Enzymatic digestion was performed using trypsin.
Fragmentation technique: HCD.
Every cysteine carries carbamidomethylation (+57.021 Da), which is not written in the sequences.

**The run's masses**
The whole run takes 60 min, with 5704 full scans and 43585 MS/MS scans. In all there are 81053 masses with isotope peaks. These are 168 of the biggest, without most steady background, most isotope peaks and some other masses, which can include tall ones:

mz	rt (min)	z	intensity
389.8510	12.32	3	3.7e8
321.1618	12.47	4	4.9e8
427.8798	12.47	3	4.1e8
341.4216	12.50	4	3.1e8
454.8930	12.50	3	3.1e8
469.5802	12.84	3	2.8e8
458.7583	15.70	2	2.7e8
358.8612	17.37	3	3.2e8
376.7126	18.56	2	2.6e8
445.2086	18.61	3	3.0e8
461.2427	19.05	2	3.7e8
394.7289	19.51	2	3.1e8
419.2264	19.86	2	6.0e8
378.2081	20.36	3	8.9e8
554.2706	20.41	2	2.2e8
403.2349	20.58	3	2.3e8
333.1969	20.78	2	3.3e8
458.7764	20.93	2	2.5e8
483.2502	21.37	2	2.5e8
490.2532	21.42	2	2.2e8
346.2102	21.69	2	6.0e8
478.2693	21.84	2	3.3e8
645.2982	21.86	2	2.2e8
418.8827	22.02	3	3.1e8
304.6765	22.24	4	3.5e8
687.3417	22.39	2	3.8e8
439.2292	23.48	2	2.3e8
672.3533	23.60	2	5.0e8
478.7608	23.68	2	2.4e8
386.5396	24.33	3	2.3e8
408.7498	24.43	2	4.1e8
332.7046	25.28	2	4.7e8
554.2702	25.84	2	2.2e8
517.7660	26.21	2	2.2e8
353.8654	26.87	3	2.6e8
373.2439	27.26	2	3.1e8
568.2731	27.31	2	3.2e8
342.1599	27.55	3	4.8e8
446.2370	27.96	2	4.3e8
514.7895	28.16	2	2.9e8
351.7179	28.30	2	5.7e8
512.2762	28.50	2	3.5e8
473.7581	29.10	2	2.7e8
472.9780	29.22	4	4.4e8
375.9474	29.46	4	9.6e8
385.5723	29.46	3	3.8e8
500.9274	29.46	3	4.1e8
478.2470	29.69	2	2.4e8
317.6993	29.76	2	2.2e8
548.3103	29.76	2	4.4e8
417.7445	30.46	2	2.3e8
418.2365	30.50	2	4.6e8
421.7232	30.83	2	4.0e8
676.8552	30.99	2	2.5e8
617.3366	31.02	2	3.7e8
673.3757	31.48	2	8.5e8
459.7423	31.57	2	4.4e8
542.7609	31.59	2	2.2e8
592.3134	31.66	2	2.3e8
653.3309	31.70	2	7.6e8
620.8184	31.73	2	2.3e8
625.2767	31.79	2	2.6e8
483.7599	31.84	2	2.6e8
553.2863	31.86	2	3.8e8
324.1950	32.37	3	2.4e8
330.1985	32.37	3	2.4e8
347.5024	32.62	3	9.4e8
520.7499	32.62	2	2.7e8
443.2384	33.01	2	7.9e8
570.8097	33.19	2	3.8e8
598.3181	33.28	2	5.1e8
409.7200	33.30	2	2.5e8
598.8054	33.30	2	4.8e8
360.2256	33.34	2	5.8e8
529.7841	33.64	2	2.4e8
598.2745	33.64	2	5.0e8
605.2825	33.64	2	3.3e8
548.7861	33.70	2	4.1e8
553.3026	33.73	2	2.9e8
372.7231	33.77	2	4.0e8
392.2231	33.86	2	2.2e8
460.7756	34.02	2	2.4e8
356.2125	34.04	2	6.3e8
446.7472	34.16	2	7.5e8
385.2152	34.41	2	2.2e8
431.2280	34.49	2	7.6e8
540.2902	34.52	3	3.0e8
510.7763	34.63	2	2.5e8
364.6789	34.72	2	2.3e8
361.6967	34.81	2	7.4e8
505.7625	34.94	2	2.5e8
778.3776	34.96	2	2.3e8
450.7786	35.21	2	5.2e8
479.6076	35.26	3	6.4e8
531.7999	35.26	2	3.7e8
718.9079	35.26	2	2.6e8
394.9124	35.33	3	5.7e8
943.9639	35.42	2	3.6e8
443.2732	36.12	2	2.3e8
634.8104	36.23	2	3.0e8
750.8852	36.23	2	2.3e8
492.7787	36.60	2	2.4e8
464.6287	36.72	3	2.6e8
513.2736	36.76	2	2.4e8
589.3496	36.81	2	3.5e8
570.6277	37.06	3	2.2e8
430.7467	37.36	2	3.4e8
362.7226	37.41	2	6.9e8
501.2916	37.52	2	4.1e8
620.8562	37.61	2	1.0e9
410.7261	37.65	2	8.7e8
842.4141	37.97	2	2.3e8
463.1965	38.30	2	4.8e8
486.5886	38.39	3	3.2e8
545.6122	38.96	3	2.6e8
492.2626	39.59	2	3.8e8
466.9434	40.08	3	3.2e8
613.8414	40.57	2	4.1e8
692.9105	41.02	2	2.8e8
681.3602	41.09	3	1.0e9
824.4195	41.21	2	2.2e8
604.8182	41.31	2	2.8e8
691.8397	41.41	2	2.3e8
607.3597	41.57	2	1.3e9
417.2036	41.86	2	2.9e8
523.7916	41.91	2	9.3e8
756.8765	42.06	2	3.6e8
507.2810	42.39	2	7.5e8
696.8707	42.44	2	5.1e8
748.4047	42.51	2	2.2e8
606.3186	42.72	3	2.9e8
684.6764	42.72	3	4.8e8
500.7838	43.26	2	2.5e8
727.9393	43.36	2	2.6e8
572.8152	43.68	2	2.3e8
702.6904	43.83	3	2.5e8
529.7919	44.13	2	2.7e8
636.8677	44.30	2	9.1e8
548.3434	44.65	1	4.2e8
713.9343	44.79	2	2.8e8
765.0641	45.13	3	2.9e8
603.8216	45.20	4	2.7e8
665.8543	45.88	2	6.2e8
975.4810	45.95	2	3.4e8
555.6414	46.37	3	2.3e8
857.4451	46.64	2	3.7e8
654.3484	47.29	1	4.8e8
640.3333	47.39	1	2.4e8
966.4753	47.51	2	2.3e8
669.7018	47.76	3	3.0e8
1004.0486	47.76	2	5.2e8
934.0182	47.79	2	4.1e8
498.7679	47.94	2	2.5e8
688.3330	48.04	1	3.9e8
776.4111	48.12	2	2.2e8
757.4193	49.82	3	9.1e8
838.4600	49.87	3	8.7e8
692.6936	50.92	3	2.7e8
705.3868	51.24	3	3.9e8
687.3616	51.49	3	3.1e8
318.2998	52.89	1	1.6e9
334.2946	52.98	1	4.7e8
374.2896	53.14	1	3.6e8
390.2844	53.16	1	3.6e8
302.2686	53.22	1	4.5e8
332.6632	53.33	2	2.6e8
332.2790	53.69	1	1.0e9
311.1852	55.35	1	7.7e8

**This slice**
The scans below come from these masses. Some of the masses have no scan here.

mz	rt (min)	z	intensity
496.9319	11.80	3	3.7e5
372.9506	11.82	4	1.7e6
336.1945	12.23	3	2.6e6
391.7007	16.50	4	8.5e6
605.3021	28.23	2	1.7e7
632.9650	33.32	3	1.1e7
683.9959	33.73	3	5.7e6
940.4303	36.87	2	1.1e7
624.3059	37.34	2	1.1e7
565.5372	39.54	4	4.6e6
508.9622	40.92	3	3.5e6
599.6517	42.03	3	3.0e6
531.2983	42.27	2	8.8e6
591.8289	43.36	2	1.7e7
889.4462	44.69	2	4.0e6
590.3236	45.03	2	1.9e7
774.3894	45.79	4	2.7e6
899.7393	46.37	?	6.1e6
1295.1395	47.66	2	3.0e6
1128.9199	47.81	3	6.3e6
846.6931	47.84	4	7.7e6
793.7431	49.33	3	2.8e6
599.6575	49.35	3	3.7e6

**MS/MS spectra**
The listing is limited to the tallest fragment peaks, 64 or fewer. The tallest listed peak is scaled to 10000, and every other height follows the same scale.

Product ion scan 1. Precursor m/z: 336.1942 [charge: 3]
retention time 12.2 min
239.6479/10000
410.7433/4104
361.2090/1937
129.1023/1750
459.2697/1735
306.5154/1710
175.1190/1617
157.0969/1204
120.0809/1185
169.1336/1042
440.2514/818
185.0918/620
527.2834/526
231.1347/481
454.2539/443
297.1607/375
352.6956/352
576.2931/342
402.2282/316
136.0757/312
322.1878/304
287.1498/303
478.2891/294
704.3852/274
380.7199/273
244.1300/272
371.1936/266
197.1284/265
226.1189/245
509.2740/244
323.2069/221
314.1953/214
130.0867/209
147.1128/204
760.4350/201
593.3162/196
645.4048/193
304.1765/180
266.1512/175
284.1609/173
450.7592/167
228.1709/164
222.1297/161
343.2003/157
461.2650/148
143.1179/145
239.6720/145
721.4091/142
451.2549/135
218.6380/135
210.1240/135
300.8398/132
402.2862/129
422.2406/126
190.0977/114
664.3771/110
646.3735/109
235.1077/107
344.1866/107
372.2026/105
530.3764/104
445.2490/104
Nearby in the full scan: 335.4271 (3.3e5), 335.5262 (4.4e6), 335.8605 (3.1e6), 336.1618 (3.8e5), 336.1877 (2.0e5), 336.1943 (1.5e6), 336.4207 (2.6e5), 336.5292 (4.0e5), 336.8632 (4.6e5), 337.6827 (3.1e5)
Peptide matches:
1. VFDDKVRK (good)
Explained peaks:
ion	m/z
y1-H2O	129.10
imm. F	120.08
y7²⁺	454.25
y6²⁺	380.72
y5²⁺	323.21
y1-NH3	130.09
y1	147.11
y6	760.44
y5	645.40
y3	402.29
y6-NH3²⁺	372.20
y4	530.38
y7-H2O²⁺	445.25

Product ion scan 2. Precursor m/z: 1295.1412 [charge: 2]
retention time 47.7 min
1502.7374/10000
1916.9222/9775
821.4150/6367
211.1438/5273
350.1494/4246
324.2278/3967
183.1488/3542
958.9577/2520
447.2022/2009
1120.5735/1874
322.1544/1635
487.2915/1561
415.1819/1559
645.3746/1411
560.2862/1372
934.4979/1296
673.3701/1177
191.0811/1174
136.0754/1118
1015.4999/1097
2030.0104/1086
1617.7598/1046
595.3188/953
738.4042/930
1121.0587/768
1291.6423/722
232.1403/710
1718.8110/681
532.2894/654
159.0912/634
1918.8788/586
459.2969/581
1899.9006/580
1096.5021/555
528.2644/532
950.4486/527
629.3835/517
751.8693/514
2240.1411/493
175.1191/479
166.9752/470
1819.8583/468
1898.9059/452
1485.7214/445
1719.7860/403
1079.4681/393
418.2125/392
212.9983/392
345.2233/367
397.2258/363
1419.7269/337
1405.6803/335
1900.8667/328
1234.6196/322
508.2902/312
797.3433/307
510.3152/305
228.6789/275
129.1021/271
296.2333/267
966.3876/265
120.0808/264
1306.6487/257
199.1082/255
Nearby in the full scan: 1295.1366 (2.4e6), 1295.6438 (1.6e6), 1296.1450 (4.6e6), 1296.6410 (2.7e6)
Peptide matches:
1. YWPILPTTDPNGNWLPESYIGR (tentative)
2. YWPIIPTTDPNGNWLPESYIGR (tentative)
Explained peaks, assuming the first:
ion	m/z
y13	1502.74
y17	1916.92
y7	821.42
int(PI)	211.14
b2	350.15
int(PIL)	324.23
int(PI-CO)	183.15
y17²⁺	958.96
b3	447.20
y9	1120.57
a2	322.15
int(PTTD)	415.18
a5	645.37
b4	560.29
y8	934.50
b5	673.37
imm. Y	136.08
y18²⁺	1015.50
y18	2030.01
y14	1617.76
y5	595.32
y11	1291.64
y2	232.14
y15	1718.81
a4	532.29
imm. W	159.09
y17-NH3	1899.90
y17-NH3²⁺	950.45
y13²⁺	751.87
y20	2240.14
y1	175.12
y16	1819.86
y17-H2O	1898.91
y13-NH3	1485.72
y3	345.22
int(WPI)	397.23
y12	1405.68
y10	1234.62
y4	508.29
int(PT)	199.11

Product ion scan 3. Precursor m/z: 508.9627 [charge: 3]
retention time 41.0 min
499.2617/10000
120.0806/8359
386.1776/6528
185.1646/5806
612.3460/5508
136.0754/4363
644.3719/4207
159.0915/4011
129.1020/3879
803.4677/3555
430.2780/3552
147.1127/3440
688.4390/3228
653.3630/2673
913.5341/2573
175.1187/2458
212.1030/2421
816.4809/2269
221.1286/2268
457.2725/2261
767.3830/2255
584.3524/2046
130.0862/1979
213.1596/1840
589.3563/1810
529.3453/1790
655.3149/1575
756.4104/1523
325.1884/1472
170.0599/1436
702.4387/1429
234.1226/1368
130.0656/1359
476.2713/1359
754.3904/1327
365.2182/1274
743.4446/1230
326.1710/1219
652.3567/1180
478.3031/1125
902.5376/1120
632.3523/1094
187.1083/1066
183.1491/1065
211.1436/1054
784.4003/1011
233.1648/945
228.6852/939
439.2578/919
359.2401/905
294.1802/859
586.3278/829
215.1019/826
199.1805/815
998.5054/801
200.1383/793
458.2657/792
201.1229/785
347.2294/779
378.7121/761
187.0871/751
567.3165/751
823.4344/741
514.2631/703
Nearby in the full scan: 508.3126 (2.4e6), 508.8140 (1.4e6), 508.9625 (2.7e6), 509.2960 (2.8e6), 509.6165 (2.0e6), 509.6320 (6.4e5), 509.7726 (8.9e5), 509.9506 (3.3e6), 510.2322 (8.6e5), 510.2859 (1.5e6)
Peptide matches:
1. RNDLIPNLIETVK (firm)
Explained peaks:
ion	m/z
b4	499.26
b3	386.18
b5	612.35
y1-H2O	129.10
y1	147.11
y8	913.53
y7	816.48
y8²⁺	457.27
a5	584.35
y1-NH3	130.09
y5	589.36
int(IPN)	325.19
y6	702.44
y4	476.27
int(DLIP)	439.26
y3	347.23
int(PNLIE)	567.32
b7	823.43

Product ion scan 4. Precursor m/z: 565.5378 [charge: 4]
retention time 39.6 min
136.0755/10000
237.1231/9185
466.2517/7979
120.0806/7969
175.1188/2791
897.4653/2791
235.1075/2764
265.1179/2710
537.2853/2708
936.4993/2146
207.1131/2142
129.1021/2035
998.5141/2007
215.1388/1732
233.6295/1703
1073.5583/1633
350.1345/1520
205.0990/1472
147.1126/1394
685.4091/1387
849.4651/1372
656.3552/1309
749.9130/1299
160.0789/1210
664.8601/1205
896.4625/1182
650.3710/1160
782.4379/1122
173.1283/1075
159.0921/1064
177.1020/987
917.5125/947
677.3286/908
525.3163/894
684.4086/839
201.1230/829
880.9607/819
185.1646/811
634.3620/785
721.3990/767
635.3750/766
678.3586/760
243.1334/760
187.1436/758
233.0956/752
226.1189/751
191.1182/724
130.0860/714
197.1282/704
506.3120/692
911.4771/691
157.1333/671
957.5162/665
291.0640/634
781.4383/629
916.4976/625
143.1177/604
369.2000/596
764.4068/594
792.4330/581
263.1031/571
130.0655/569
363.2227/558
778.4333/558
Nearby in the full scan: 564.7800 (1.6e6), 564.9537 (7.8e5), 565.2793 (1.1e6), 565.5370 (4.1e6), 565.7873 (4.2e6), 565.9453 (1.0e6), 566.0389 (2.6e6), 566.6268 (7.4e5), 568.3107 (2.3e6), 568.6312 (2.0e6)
Peptide matches:
1. TYYADFGLAAIHSAQLAPGHR (firm)
Explained peaks:
ion	m/z
imm. Y	136.08
a2	237.12
y4	466.25
imm. F	120.08
y1	175.12
int(YA)	235.11
b2	265.12
y5	537.29
y9	936.50
int(YA-CO)	207.11
y4²⁺	233.63
y10	1073.56
int(YAD)	350.13
y8	849.47
y13-NH3²⁺	656.36
y15²⁺	749.91
y13²⁺	664.86
y6	650.37
y17²⁺	880.96
y14²⁺	721.40
int(APG)	226.12
y3	369.20
int(DF)	263.10
y7	778.43

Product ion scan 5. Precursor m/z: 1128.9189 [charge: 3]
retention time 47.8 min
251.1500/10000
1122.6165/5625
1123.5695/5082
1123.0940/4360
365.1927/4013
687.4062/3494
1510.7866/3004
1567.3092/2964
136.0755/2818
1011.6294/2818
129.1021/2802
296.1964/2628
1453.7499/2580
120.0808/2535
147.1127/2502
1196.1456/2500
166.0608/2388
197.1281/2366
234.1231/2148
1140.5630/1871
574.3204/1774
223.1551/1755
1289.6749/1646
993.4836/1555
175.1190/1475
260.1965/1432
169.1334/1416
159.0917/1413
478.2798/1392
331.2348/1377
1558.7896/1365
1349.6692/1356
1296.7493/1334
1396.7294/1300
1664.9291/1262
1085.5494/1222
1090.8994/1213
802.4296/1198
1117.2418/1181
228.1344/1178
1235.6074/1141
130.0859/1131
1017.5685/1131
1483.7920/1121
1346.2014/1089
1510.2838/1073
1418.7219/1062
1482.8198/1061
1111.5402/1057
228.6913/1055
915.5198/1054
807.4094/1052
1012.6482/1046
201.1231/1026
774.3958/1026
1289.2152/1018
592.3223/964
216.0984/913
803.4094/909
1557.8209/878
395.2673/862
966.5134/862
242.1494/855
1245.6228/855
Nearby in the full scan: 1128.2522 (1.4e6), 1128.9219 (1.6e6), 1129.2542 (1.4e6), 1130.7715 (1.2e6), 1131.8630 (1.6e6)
Peptide matches:
1. LHNLNTNWFPAGSRPFIFQEVIDLGGEAIK at M+1 (firm)
Explained peaks:
ion	m/z
b2	251.15
y21²⁺	1122.62
b3	365.19
y7	687.41
y27²⁺+i	1510.79
y28²⁺	1567.31
y1-H2O	129.10
y26²⁺	1453.75
imm. F	120.08
y1	147.11
y22²⁺	1196.15
b9	1140.56
y6	574.32
a2	223.16
b8	993.48
y2	260.20
imm. W	159.09
b4	478.28
y3	331.23
y28-NH3²⁺	1558.79
y25²⁺	1396.73
y29³⁺	1090.90
y8	802.43
int(NL)	228.13
y1-NH3	130.09
y24²⁺	1346.20
y27²⁺	1510.28
y9	915.52
b7	807.41
b5	592.32
int(NT)	216.10

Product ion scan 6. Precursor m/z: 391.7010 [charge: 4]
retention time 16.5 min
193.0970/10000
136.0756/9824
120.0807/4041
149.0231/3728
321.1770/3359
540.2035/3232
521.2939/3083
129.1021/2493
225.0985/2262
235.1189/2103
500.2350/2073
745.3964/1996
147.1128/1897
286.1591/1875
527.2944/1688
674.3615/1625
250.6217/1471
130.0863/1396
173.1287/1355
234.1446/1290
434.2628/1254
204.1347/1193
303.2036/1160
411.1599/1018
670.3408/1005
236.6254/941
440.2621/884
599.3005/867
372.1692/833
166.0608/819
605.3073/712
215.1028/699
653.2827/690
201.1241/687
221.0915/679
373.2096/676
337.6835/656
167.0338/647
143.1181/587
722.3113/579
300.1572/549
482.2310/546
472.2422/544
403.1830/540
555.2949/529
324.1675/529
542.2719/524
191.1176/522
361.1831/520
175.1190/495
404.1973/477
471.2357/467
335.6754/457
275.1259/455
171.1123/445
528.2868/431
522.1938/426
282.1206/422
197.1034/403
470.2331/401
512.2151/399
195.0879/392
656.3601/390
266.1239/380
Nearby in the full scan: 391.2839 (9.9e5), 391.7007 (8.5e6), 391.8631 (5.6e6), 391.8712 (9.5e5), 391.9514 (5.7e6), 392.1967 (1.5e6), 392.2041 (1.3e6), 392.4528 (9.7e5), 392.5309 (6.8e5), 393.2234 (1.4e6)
Peptide matches:
1. GYPHHGAVAFSHVGK (firm)
Explained peaks:
ion	m/z
a2	193.10
imm. Y	136.08
imm. F	120.08
y1-H2O	129.10
int(SH)	225.10
int(PH)	235.12
int(PHHGA)	500.24
y7	745.40
y1	147.11
y5	527.29
y6	674.36
y1-NH3	130.09
y2	204.13
y3	303.20
y4	440.26
int(PHHGAV)	599.30
int(FSH)	372.17
b2	221.09
y7²⁺	373.21
y6²⁺	337.68
int(AV-CO)	143.12
int(HHGA)	403.18
y11²⁺	555.29
int(SHV)	324.17
int(FSHV)	471.24
int(HH)	275.13
int(AV)	171.11
int(SH-CO)	197.10
int(HG)	195.09
y6-H2O	656.36
int(HGA)	266.12

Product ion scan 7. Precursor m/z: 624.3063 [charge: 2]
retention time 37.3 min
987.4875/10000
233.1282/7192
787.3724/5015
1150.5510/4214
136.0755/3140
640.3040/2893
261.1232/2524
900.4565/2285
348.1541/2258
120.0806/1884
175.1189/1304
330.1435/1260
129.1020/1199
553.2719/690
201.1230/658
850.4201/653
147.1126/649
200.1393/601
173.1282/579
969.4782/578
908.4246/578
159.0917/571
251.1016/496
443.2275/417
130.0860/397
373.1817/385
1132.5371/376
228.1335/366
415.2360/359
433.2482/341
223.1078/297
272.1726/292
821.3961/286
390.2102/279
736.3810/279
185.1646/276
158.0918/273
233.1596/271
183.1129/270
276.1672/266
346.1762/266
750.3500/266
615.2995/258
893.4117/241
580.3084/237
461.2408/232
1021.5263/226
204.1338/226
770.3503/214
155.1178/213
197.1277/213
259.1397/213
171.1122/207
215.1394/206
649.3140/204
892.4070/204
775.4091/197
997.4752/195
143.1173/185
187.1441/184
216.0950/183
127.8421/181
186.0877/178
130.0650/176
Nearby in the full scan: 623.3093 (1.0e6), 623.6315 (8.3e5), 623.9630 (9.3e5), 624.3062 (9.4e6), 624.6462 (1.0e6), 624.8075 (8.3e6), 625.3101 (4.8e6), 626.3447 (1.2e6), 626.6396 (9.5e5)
Peptide matches:
1. PYSLFSYNTR (firm)
Explained peaks:
ion	m/z
y8	987.49
a2	233.13
y6	787.37
y9	1150.55
imm. Y	136.08
y5	640.30
b2	261.12
y7	900.46
b3	348.15
imm. F	120.08
y1	175.12
b3-H2O	330.14
y4	553.27
int(SL)	201.12
int(SL-CO)	173.13
y8-H2O	969.48
int(YS)	251.10
b4-H2O	443.23
y3-NH3	373.18
y9-H2O	1132.54
int(YS-CO)	223.11
y3	390.21
y1-NH3	158.09
int(SL-H2O)	183.11
y2	276.17
prec-H2O²⁺	615.30
b4	461.24
y6-NH3	770.35
y2-NH3	259.14

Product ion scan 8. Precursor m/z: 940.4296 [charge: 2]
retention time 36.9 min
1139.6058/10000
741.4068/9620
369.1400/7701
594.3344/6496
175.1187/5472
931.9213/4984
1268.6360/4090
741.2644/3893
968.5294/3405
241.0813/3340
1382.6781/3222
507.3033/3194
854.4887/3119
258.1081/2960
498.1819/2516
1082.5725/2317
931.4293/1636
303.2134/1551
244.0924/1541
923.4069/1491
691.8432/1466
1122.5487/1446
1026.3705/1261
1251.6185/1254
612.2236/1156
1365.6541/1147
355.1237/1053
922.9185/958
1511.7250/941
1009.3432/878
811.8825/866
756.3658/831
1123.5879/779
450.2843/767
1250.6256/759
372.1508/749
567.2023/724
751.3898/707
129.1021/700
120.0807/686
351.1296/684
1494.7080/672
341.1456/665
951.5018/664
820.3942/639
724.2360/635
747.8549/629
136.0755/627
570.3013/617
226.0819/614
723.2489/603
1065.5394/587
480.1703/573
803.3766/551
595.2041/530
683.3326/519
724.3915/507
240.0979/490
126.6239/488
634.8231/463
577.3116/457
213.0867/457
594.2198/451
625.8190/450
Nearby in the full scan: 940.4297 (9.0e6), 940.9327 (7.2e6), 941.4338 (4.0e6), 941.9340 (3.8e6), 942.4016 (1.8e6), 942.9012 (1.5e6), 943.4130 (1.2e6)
Peptide matches:
1. (pyro)-QEQENEGNNIFSGFKR (firm)
Explained peaks:
ion	m/z
y6	741.41
b3	369.14
y5	594.33
y1	175.12
prec-NH3²⁺	931.92
y11	1268.64
b6	741.26
y8	968.53
b2	241.08
y12	1382.68
y4	507.30
y7	854.49
int(EQ)	258.11
b4	498.18
y9	1082.57
prec-H2O²⁺	931.43
y2	303.21
int(EN)	244.09
y12²⁺	691.84
b9	1026.37
y11-NH3	1251.62
b5	612.22
y12-NH3	1365.65
y13	1511.73
b9-NH3	1009.34
y14-NH3²⁺	811.88
y13²⁺	756.37
y3	450.28
y11-H2O	1250.63
int(QEN)	372.15
imm. F	120.08
b3-H2O	351.13
y13-NH3	1494.71
a3	341.15
y8-NH3	951.50
y14²⁺	820.39
b6-NH3	724.24
y13-NH3²⁺	747.85
y10²⁺	570.30
int(EN-H2O)	226.08
y9-NH3	1065.54
b4-H2O	480.17
b5-NH3	595.20
y12-NH3²⁺	683.33
int(EQ-H2O)	240.10
y11²⁺	634.82
y5-NH3	577.31
a2	213.09
b5-H2O	594.22
y11-H2O²⁺	625.82

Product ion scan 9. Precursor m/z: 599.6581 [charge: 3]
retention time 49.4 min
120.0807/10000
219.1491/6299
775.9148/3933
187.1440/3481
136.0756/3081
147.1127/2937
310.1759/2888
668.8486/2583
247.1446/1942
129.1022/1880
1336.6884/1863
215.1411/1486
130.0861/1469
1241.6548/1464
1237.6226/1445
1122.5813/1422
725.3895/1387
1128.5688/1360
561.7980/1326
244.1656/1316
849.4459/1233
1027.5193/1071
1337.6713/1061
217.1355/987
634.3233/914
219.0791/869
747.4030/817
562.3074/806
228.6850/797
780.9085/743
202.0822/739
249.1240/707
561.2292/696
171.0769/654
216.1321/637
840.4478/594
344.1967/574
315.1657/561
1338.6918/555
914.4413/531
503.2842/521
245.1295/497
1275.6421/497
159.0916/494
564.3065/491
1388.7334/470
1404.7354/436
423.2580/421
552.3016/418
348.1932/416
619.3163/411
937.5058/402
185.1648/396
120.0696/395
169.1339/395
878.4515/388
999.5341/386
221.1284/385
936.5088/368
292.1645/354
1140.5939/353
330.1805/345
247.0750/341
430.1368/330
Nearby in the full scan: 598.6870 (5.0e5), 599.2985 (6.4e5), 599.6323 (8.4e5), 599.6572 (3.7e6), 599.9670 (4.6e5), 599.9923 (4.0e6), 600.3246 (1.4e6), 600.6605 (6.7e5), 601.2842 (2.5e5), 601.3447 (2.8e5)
Peptide matches:
1. VFTIVDWLRDEIYK (firm)
Explained peaks:
ion	m/z
imm. F	120.08
a2	219.15
y12²⁺	775.91
imm. Y	136.08
y1	147.11
y2	310.18
y10²⁺	668.85
b2	247.14
y1-H2O	129.10
y10	1336.69
y1-NH3	130.09
y9	1237.62
y8	1122.58
y11²⁺	725.39
y8²⁺	561.80
y13²⁺	849.45
int(FT)	249.12
y13-H2O²⁺	840.45
imm. W	159.09
y3	423.26
y4	552.30
b3	348.19
y9²⁺	619.32
y7+i	937.51
int(FT-CO)	221.13
y7	936.51
y2-H2O	292.16
b3-H2O	330.18

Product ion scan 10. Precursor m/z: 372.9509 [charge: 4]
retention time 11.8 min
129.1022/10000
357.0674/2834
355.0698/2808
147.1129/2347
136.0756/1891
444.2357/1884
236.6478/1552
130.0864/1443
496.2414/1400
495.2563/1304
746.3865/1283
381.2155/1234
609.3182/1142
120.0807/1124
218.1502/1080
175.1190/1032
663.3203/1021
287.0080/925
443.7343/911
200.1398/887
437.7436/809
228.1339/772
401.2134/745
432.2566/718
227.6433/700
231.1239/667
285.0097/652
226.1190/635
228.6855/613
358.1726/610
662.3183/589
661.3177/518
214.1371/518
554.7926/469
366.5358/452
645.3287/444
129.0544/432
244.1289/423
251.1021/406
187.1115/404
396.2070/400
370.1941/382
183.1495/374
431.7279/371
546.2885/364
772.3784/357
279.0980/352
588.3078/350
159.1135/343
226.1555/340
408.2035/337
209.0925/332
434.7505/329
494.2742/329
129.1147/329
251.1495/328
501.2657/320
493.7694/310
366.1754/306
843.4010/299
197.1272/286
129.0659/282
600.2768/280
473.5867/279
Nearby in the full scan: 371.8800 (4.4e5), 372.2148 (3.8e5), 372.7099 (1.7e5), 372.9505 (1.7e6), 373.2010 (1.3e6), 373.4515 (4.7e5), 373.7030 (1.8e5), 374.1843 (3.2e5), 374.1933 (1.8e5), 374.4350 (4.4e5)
Peptide matches:
1. AKNSVDKHIDYAK (firm)
Explained peaks:
ion	m/z
y1-H2O	129.10
y1	147.11
imm. Y	136.08
y1-NH3	130.09
y4	496.24
y8²⁺	495.26
y6	746.39
y3	381.22
y2	218.15
b2	200.14
y7²⁺	437.74
b4	401.21
b10²⁺	554.79
y11²⁺	645.33
b10³⁺	370.19
b8-H2O²⁺	431.73
y10²⁺	588.31
int(DKHI)	494.27
int(HID)	366.18

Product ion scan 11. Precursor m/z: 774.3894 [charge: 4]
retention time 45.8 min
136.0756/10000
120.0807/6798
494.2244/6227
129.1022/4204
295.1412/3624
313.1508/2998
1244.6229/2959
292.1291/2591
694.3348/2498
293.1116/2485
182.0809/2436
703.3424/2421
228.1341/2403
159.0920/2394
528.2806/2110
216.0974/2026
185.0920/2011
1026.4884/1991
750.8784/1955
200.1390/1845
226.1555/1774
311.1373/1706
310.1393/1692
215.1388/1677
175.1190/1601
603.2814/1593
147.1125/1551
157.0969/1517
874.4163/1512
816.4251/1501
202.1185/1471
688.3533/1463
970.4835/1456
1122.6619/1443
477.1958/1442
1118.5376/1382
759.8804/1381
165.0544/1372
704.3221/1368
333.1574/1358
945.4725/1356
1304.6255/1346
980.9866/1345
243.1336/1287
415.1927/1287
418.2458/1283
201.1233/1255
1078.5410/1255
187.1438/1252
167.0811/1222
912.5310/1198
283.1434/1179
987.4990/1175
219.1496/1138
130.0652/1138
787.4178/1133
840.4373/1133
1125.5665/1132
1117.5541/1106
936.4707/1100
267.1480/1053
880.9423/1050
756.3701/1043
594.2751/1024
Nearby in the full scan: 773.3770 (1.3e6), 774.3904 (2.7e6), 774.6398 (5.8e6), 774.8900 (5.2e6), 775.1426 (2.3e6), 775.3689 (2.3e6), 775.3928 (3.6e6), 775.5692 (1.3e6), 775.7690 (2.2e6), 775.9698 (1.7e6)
Peptide matches:
1. KPHYLNSYDSVTLLEEALKNDGLPSQY (firm)
Explained peaks:
ion	m/z
imm. Y	136.08
y4	494.22
int(PSQ-H2O)	295.14
int(PSQ)	313.15
b22²⁺	1244.62
y2-H2O	292.13
b12-H2O²⁺	694.33
y2-NH3	293.11
y1	182.08
b12²⁺	703.34
int(LN)	228.13
int(SQ)	216.10
int(PS)	185.09
b13-H2O²⁺	750.88
int(LN-CO)	200.14
b2	226.16
y2	310.14
int(TL)	215.14
b10²⁺	603.28
int(PS-CO)	157.10
b14²⁺	816.43
y4-NH3	477.20
b9	1118.54
b13²⁺	759.88
b16²⁺	945.47
b11	1304.63
b17²⁺	980.99
int(LE)	243.13
int(KNDG)	415.19
int(VT)	201.12
int(TL-CO)	187.14
int(PS-H2O)	167.08
b7	840.44
y10-NH3	1117.55
b16-H2O²⁺	936.47
b15²⁺	880.94
b10-H2O²⁺	594.28

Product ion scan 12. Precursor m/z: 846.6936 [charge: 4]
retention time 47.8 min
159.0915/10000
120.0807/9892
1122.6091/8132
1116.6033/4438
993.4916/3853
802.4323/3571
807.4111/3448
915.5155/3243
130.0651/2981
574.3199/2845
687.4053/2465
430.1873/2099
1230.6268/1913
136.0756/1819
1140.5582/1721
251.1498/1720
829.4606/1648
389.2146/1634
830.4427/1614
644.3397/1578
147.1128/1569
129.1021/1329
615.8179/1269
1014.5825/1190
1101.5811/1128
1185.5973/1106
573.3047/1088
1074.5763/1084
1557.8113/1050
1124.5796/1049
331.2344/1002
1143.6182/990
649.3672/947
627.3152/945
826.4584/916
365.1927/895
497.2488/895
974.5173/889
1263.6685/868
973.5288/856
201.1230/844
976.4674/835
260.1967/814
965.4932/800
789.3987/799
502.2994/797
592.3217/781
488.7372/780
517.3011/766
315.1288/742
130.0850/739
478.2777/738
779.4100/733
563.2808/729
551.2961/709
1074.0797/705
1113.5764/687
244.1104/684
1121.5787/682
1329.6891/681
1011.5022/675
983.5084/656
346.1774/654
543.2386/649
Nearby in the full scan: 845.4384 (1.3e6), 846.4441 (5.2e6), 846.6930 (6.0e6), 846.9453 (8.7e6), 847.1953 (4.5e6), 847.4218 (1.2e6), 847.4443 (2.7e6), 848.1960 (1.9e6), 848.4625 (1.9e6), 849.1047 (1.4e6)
Peptide matches:
1. LHNLNTNWFPAGSRPFIFQEVIDLGGEAIK (firm)
Explained peaks:
ion	m/z
imm. W	159.09
imm. F	120.08
y21²⁺	1122.61
b8	993.49
y8	802.43
b7	807.41
y9	915.52
y6	574.32
y7	687.41
b9	1140.56
b2	251.15
y1	147.11
y1-H2O	129.10
y10	1014.58
b20²⁺	1185.60
y20²⁺+i	1074.58
y3	331.23
y11	1143.62
b3	365.19
b8²⁺	497.25
b8-NH3	976.47
y2	260.20
a8	965.49
b7-H2O	789.40
b5	592.32
b8-NH3²⁺	488.74
y5	517.30
int(GGEA)	315.13
y1-NH3	130.09
b4	478.28
y20²⁺	1074.08
b17²⁺	983.51

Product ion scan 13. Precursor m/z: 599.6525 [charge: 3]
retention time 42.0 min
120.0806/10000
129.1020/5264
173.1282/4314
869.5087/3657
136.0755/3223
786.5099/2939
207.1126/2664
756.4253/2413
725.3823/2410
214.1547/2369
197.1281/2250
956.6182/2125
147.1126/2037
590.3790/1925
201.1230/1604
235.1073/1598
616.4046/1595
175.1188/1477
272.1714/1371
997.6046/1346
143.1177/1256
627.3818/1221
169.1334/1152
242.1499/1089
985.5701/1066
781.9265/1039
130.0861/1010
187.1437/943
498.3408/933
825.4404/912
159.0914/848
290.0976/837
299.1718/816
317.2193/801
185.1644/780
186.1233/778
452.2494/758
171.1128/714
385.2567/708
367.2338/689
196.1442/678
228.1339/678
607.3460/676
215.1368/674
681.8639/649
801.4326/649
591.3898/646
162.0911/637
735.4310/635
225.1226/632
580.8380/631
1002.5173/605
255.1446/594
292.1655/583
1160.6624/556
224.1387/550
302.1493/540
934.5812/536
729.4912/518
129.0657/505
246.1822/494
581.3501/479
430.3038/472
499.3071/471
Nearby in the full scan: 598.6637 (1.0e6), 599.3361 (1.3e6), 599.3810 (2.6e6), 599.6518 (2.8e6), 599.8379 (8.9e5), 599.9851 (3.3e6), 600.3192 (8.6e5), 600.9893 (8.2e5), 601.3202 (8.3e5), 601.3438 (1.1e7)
Peptide matches:
1. FSISSDYKLEEILPR (firm)
Explained peaks:
ion	m/z
imm. F	120.08
int(SI-CO)	173.13
y7	869.51
imm. Y	136.08
a2	207.11
y6	756.43
y12²⁺	725.38
int(SI)	201.12
b2	235.11
y1	175.12
y2	272.17
y8	997.60
y5	627.38
y13²⁺	781.93
y4	498.34
y14²⁺	825.44
int(SSD)	290.10
y3	385.26
y11²⁺	681.86
y9²⁺	580.84
y2-NH3	255.14
int(YK)	292.17
y9	1160.66
y8²⁺	499.31

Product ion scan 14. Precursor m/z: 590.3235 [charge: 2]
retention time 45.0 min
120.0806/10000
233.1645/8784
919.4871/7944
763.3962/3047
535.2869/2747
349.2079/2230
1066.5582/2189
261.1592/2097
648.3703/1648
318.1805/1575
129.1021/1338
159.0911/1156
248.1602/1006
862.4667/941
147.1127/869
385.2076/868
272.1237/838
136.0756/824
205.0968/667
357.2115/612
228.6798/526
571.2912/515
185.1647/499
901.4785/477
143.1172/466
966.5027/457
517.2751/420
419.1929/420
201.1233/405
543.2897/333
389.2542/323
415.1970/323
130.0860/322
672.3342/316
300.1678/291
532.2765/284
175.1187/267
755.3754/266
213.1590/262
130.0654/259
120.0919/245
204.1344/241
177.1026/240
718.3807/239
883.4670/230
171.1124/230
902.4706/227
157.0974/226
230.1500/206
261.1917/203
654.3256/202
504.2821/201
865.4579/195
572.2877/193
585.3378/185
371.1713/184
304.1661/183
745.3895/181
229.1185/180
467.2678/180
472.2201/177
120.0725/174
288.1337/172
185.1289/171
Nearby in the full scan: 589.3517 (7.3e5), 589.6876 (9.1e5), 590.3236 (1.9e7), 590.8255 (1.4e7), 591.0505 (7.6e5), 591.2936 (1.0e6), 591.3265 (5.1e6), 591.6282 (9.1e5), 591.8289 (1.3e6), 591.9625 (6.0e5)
Peptide matches:
1. LFGVDIWTTK (firm)
Explained peaks:
ion	m/z
imm. F	120.08
a2	233.16
y8	919.49
y6	763.40
y4	535.29
y3	349.21
y9	1066.56
b2	261.16
y5	648.37
b3	318.18
y1-H2O	129.10
imm. W	159.09
y2	248.16
y7	862.47
y1	147.11
int(GVDI)	385.21
int(GVD)	272.12
int(FG)	205.10
y8-H2O	901.48
y4-H2O	517.28
int(FGVD)	419.19
int(DI-CO)	201.12
int(DIW)	415.20
y1-NH3	130.09
b3-H2O	300.17
b5	532.28
int(FG-CO)	177.10
int(GV)	157.10
y2-H2O	230.15
a5	504.28
int(FGV)	304.17
y6-H2O	745.39
int(DI)	229.12
int(WT)	288.13

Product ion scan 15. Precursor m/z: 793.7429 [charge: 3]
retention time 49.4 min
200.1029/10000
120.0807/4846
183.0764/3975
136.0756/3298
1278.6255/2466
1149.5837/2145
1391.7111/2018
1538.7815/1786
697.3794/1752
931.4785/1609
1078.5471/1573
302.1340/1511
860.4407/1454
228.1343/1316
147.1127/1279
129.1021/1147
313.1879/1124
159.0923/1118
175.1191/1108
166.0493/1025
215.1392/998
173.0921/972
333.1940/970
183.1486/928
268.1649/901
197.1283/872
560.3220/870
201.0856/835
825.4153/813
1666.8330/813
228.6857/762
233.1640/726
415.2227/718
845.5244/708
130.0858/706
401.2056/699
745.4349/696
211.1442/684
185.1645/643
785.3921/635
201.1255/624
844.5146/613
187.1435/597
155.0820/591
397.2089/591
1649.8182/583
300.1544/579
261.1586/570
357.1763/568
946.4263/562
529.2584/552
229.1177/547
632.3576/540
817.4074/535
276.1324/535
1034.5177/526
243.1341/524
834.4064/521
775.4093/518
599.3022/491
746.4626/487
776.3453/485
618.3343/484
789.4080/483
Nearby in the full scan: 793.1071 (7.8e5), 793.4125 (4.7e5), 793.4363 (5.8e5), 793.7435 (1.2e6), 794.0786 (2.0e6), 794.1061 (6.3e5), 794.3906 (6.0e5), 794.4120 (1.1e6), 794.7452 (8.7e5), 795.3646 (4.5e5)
Peptide matches:
1. AQLTAEVQFLEAFAYHNLWK (firm)
Explained peaks:
ion	m/z
b2	200.10
imm. F	120.08
b2-NH3	183.08
imm. Y	136.08
y10	1278.63
y9	1149.58
y11	1391.71
y12	1538.78
y5	697.38
y7	931.48
y8	1078.55
int(TAE)	302.13
y6	860.44
int(VQ)	228.13
y1	147.11
y1-H2O	129.10
b3	313.19
imm. W	159.09
int(LT)	215.14
int(TA)	173.09
y2	333.19
int(LT-H2O)	197.13
y4	560.32
int(AE)	201.09
y13-NH3²⁺	825.42
y13	1666.83
int(FL-CO)	233.16
y1-NH3	130.09
int(TAEV)	401.21
int(EV-CO)	201.13
int(LT-CO)	187.14
int(TA-H2O)	155.08
b4-NH3	397.21
y13-NH3	1649.82
int(AEV)	300.15
int(FL)	261.16
int(EVQ)	357.18
int(EV)	229.12
int(QF)	276.13
int(LE)	243.13

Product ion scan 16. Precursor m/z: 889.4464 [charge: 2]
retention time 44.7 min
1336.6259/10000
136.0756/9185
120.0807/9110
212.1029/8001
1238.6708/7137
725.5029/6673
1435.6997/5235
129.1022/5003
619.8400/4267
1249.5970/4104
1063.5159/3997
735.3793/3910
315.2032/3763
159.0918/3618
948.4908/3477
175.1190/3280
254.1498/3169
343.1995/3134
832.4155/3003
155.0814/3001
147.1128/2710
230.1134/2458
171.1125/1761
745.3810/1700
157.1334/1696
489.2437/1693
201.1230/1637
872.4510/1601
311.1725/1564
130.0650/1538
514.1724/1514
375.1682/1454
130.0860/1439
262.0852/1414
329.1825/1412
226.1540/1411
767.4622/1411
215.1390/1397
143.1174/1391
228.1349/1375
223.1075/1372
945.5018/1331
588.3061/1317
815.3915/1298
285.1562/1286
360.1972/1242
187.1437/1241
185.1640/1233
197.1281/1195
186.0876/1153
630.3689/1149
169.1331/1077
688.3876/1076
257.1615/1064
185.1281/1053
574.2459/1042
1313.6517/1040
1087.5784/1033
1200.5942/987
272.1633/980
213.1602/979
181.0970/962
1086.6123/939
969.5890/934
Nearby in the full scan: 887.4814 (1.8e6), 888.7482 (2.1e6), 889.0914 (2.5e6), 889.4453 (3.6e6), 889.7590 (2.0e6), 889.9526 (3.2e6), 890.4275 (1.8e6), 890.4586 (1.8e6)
Peptide matches:
1. ASAIVSWDNVFVEANR (firm)
Explained peaks:
ion	m/z
y11	1336.63
imm. F	120.08
b3-H2O	212.10
y12	1435.70
y10	1249.60
y9	1063.52
y6	735.38
a4	315.20
imm. W	159.09
y8	948.49
y1	175.12
b4	343.20
b3	230.11
y4	489.24
y5	588.31
y3	360.20

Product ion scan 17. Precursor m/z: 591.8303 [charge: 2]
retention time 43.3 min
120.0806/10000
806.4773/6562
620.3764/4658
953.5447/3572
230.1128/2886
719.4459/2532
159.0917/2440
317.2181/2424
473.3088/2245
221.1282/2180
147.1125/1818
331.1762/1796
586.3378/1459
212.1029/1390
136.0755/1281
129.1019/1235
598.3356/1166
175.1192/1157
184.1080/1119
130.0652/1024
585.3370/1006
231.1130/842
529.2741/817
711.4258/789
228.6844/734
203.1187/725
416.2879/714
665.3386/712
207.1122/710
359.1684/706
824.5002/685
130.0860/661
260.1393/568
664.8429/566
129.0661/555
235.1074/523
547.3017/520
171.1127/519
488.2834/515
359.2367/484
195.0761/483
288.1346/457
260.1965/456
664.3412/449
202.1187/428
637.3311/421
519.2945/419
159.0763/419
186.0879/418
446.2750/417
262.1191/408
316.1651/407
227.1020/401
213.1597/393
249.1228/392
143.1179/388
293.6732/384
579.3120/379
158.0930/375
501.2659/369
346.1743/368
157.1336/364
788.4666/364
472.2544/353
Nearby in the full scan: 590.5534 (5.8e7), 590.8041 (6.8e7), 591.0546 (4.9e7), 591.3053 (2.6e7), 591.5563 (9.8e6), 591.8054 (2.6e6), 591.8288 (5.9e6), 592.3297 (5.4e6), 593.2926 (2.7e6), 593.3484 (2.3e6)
Peptide matches:
1. AGTFSVFGVGLK (firm)
Explained peaks:
ion	m/z
imm. F	120.08
y8	806.48
y6	620.38
y9	953.54
b3	230.11
y7	719.45
y3	317.22
y5	473.31
int(TF-CO)	221.13
y1	147.11
b3-H2O	212.10
y1-H2O	129.10
int(TF-H2O)	231.11
y4	416.29
int(FS-CO)	207.11
b4-H2O	359.17
y1-NH3	130.09
b2	129.07
int(FS)	235.11
y11-H2O²⁺	547.30
int(GL)	171.11
y2	260.20
a3	202.12
int(GT)	159.08
int(TF)	249.12
int(GL-CO)	143.12
y8-H2O	788.47

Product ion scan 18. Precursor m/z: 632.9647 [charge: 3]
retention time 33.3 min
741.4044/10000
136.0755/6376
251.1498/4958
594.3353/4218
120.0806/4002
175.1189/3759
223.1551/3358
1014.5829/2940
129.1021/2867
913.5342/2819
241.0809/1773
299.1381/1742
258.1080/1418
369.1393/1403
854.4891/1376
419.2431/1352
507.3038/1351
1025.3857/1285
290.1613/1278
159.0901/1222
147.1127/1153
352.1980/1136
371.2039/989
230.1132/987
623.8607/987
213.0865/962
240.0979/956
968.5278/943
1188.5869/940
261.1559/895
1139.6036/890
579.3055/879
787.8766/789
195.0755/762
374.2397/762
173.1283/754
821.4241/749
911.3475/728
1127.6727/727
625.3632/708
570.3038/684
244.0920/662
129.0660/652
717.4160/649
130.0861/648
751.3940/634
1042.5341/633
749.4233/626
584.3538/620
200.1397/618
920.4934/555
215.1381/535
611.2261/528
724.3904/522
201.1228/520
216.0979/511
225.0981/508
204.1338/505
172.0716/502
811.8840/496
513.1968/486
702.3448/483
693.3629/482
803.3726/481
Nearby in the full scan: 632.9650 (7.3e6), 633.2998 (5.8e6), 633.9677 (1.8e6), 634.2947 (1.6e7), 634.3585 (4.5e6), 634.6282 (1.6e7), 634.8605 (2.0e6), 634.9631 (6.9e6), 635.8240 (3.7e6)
Relative to scan 8, the neutral mass is about 17.03 Da heavier. Shared peaks include scan 8's y1, y4, y5, y6, y7, y8 and y10²⁺. Moved by the same mass: that scan's b2 to 258.11.
Peptide matches:
1. QEQENEGNNIFSGFKR (firm)
Explained peaks:
ion	m/z
y6	741.40
y5	594.34
imm. F	120.08
y1	175.12
b2-NH3	241.08
b2	258.11
b3-NH3	369.14
y7	854.49
y4	507.30
b9-H2O	1025.39
y6²⁺	371.20
a2	230.11
b2-H2O	240.10
y8	968.53
y10	1139.60
b8-H2O	911.35
y10²⁺	570.30
int(EN)	244.09
int(EN-CO)	216.10
int(GN)	172.07
y14-NH3²⁺	811.88

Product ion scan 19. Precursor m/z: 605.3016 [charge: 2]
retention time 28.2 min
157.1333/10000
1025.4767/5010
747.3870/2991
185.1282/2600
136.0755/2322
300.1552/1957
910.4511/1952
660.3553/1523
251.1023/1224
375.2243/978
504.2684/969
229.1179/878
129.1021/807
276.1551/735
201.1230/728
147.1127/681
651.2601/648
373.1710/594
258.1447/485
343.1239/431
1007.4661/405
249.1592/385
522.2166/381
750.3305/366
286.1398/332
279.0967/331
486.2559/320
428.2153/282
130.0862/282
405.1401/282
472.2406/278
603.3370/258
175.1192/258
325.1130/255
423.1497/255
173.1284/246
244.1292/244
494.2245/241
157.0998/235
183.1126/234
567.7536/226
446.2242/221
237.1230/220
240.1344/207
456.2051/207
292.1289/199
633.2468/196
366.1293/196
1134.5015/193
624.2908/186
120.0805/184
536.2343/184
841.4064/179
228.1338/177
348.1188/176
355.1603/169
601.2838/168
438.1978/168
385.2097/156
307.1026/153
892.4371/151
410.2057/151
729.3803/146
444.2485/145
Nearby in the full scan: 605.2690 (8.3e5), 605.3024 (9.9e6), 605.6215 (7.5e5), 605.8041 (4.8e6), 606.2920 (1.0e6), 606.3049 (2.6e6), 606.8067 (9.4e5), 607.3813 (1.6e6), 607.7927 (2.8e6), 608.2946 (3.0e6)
Peptide matches:
1. AIDYSGVEVEK (firm)
Explained peaks:
ion	m/z
a2	157.13
y9	1025.48
y7	747.39
b2	185.13
imm. Y	136.08
b3	300.16
y8	910.45
y6	660.36
int(YS)	251.10
y3	375.22
y4	504.27
int(ID)	229.12
y1-H2O	129.10
y2	276.16
int(ID-CO)	201.12
y1	147.11
int(SGVE)	373.17
y2-H2O	258.14
y9-H2O	1007.47
int(GVE)	286.14
int(DY)	279.10
y4-H2O	486.26
y1-NH3	130.09
y5	603.34
int(DYSG)	423.15
int(SGV)	244.13
int(DYS)	366.13
int(DYS-H2O)	348.12
int(GVEV)	385.21
y8-H2O	892.44
y7-H2O	729.38

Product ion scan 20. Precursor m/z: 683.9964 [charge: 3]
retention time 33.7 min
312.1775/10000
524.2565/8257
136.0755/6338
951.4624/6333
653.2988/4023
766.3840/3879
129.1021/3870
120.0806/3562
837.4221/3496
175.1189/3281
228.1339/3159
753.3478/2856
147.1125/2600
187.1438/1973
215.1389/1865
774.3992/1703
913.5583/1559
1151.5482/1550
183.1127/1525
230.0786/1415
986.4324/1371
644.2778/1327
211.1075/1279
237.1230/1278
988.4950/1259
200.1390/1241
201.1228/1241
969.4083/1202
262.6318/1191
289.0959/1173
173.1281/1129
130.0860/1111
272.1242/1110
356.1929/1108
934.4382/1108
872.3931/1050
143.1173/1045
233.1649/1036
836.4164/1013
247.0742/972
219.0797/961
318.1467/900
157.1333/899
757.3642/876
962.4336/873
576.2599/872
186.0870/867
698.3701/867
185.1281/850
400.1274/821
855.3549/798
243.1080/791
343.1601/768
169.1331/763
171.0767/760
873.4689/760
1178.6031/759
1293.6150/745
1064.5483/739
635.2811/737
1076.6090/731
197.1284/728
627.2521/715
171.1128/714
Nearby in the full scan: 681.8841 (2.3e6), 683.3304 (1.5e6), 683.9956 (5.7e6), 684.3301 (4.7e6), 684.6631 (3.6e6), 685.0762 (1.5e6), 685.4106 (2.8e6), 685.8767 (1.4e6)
Peptide matches:
1. LNQCQLDNINALEPDHR (firm)
Explained peaks:
ion	m/z
y2	312.18
y4	524.26
y8	951.46
y5	653.30
y6	766.38
y7	837.42
y1	175.12
b2	228.13
int(DN)	230.08
b8	986.43
b5	644.28
b2-NH3	211.11
a2	200.14
b8-NH3	969.41
y4²⁺	262.63
int(QC)	289.10
b3	356.19
y8-NH3	934.44
b7	872.39
y5-H2O²⁺	318.15
int(AL-CO)	157.13
b6	757.36
int(NA)	186.09
int(AL)	185.13
int(NQ)	243.11
int(LDN)	343.16
y11	1293.62
y9	1064.55
b5-NH3	627.25

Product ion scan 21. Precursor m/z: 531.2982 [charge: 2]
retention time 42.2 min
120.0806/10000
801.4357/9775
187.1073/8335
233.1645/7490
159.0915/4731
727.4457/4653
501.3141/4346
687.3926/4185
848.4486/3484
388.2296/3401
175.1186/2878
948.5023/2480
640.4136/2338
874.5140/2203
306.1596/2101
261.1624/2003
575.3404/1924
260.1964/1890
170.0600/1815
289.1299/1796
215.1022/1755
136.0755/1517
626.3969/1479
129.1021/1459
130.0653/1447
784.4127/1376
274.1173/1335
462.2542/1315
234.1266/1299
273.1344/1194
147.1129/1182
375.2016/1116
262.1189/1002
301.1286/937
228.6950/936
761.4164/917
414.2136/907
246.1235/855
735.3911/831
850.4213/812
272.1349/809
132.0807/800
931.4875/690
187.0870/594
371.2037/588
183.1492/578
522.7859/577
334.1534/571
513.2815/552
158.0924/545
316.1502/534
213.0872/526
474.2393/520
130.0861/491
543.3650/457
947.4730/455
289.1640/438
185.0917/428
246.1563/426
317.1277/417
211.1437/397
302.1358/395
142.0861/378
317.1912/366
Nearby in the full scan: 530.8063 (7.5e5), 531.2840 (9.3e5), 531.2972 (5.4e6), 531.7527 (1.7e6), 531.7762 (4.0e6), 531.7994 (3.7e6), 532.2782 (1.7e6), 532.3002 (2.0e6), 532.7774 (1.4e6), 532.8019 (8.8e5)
Peptide matches:
1. LFNWIVNR (firm)
Explained peaks:
ion	m/z
imm. F	120.08
y6	801.44
a2	233.16
imm. W	159.09
y4	501.31
y5	687.39
y3	388.23
y1	175.12
y7	948.50
b2	261.16
y6-NH3	784.41
int(NW-CO)	273.13
b3	375.20
int(FN)	262.12
int(NW)	301.13
int(NWI)	414.21
y2-NH3	272.13
y3-NH3	371.20
prec-NH3²⁺	522.79
int(NWIV)	513.28
y1-NH3	158.09
y2	289.16

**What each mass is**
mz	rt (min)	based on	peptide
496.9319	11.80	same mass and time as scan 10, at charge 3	AKNSVDKHIDYAK
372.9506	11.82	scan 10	AKNSVDKHIDYAK
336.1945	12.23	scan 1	VFDDKVRK
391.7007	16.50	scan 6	GYPHHGAVAFSHVGK
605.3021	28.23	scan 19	AIDYSGVEVEK
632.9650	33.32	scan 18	QEQENEGNNIFSGFKR
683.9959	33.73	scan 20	LNQCQLDNINALEPDHR
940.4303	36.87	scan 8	(pyro)-QEQENEGNNIFSGFKR
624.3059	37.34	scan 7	PYSLFSYNTR
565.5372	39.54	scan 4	TYYADFGLAAIHSAQLAPGHR
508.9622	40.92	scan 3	RNDLIPNLIETVK
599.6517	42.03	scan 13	FSISSDYKLEEILPR
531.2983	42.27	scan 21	LFNWIVNR
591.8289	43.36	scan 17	AGTFSVFGVGLK
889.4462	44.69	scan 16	ASAIVSWDNVFVEANR
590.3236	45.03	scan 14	LFGVDIWTTK
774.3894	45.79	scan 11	KPHYLNSYDSVTLLEEALKNDGLPSQY
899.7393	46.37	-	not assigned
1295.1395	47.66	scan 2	YWPILPTTDPNGNWLPESYIGR (I or L uncertain)
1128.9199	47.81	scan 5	LHNLNTNWFPAGSRPFIFQEVIDLGGEAIK at M+1
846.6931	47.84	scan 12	LHNLNTNWFPAGSRPFIFQEVIDLGGEAIK
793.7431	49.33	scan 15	AQLTAEVQFLEAFAYHNLWK
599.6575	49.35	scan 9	VFTIVDWLRDEIYK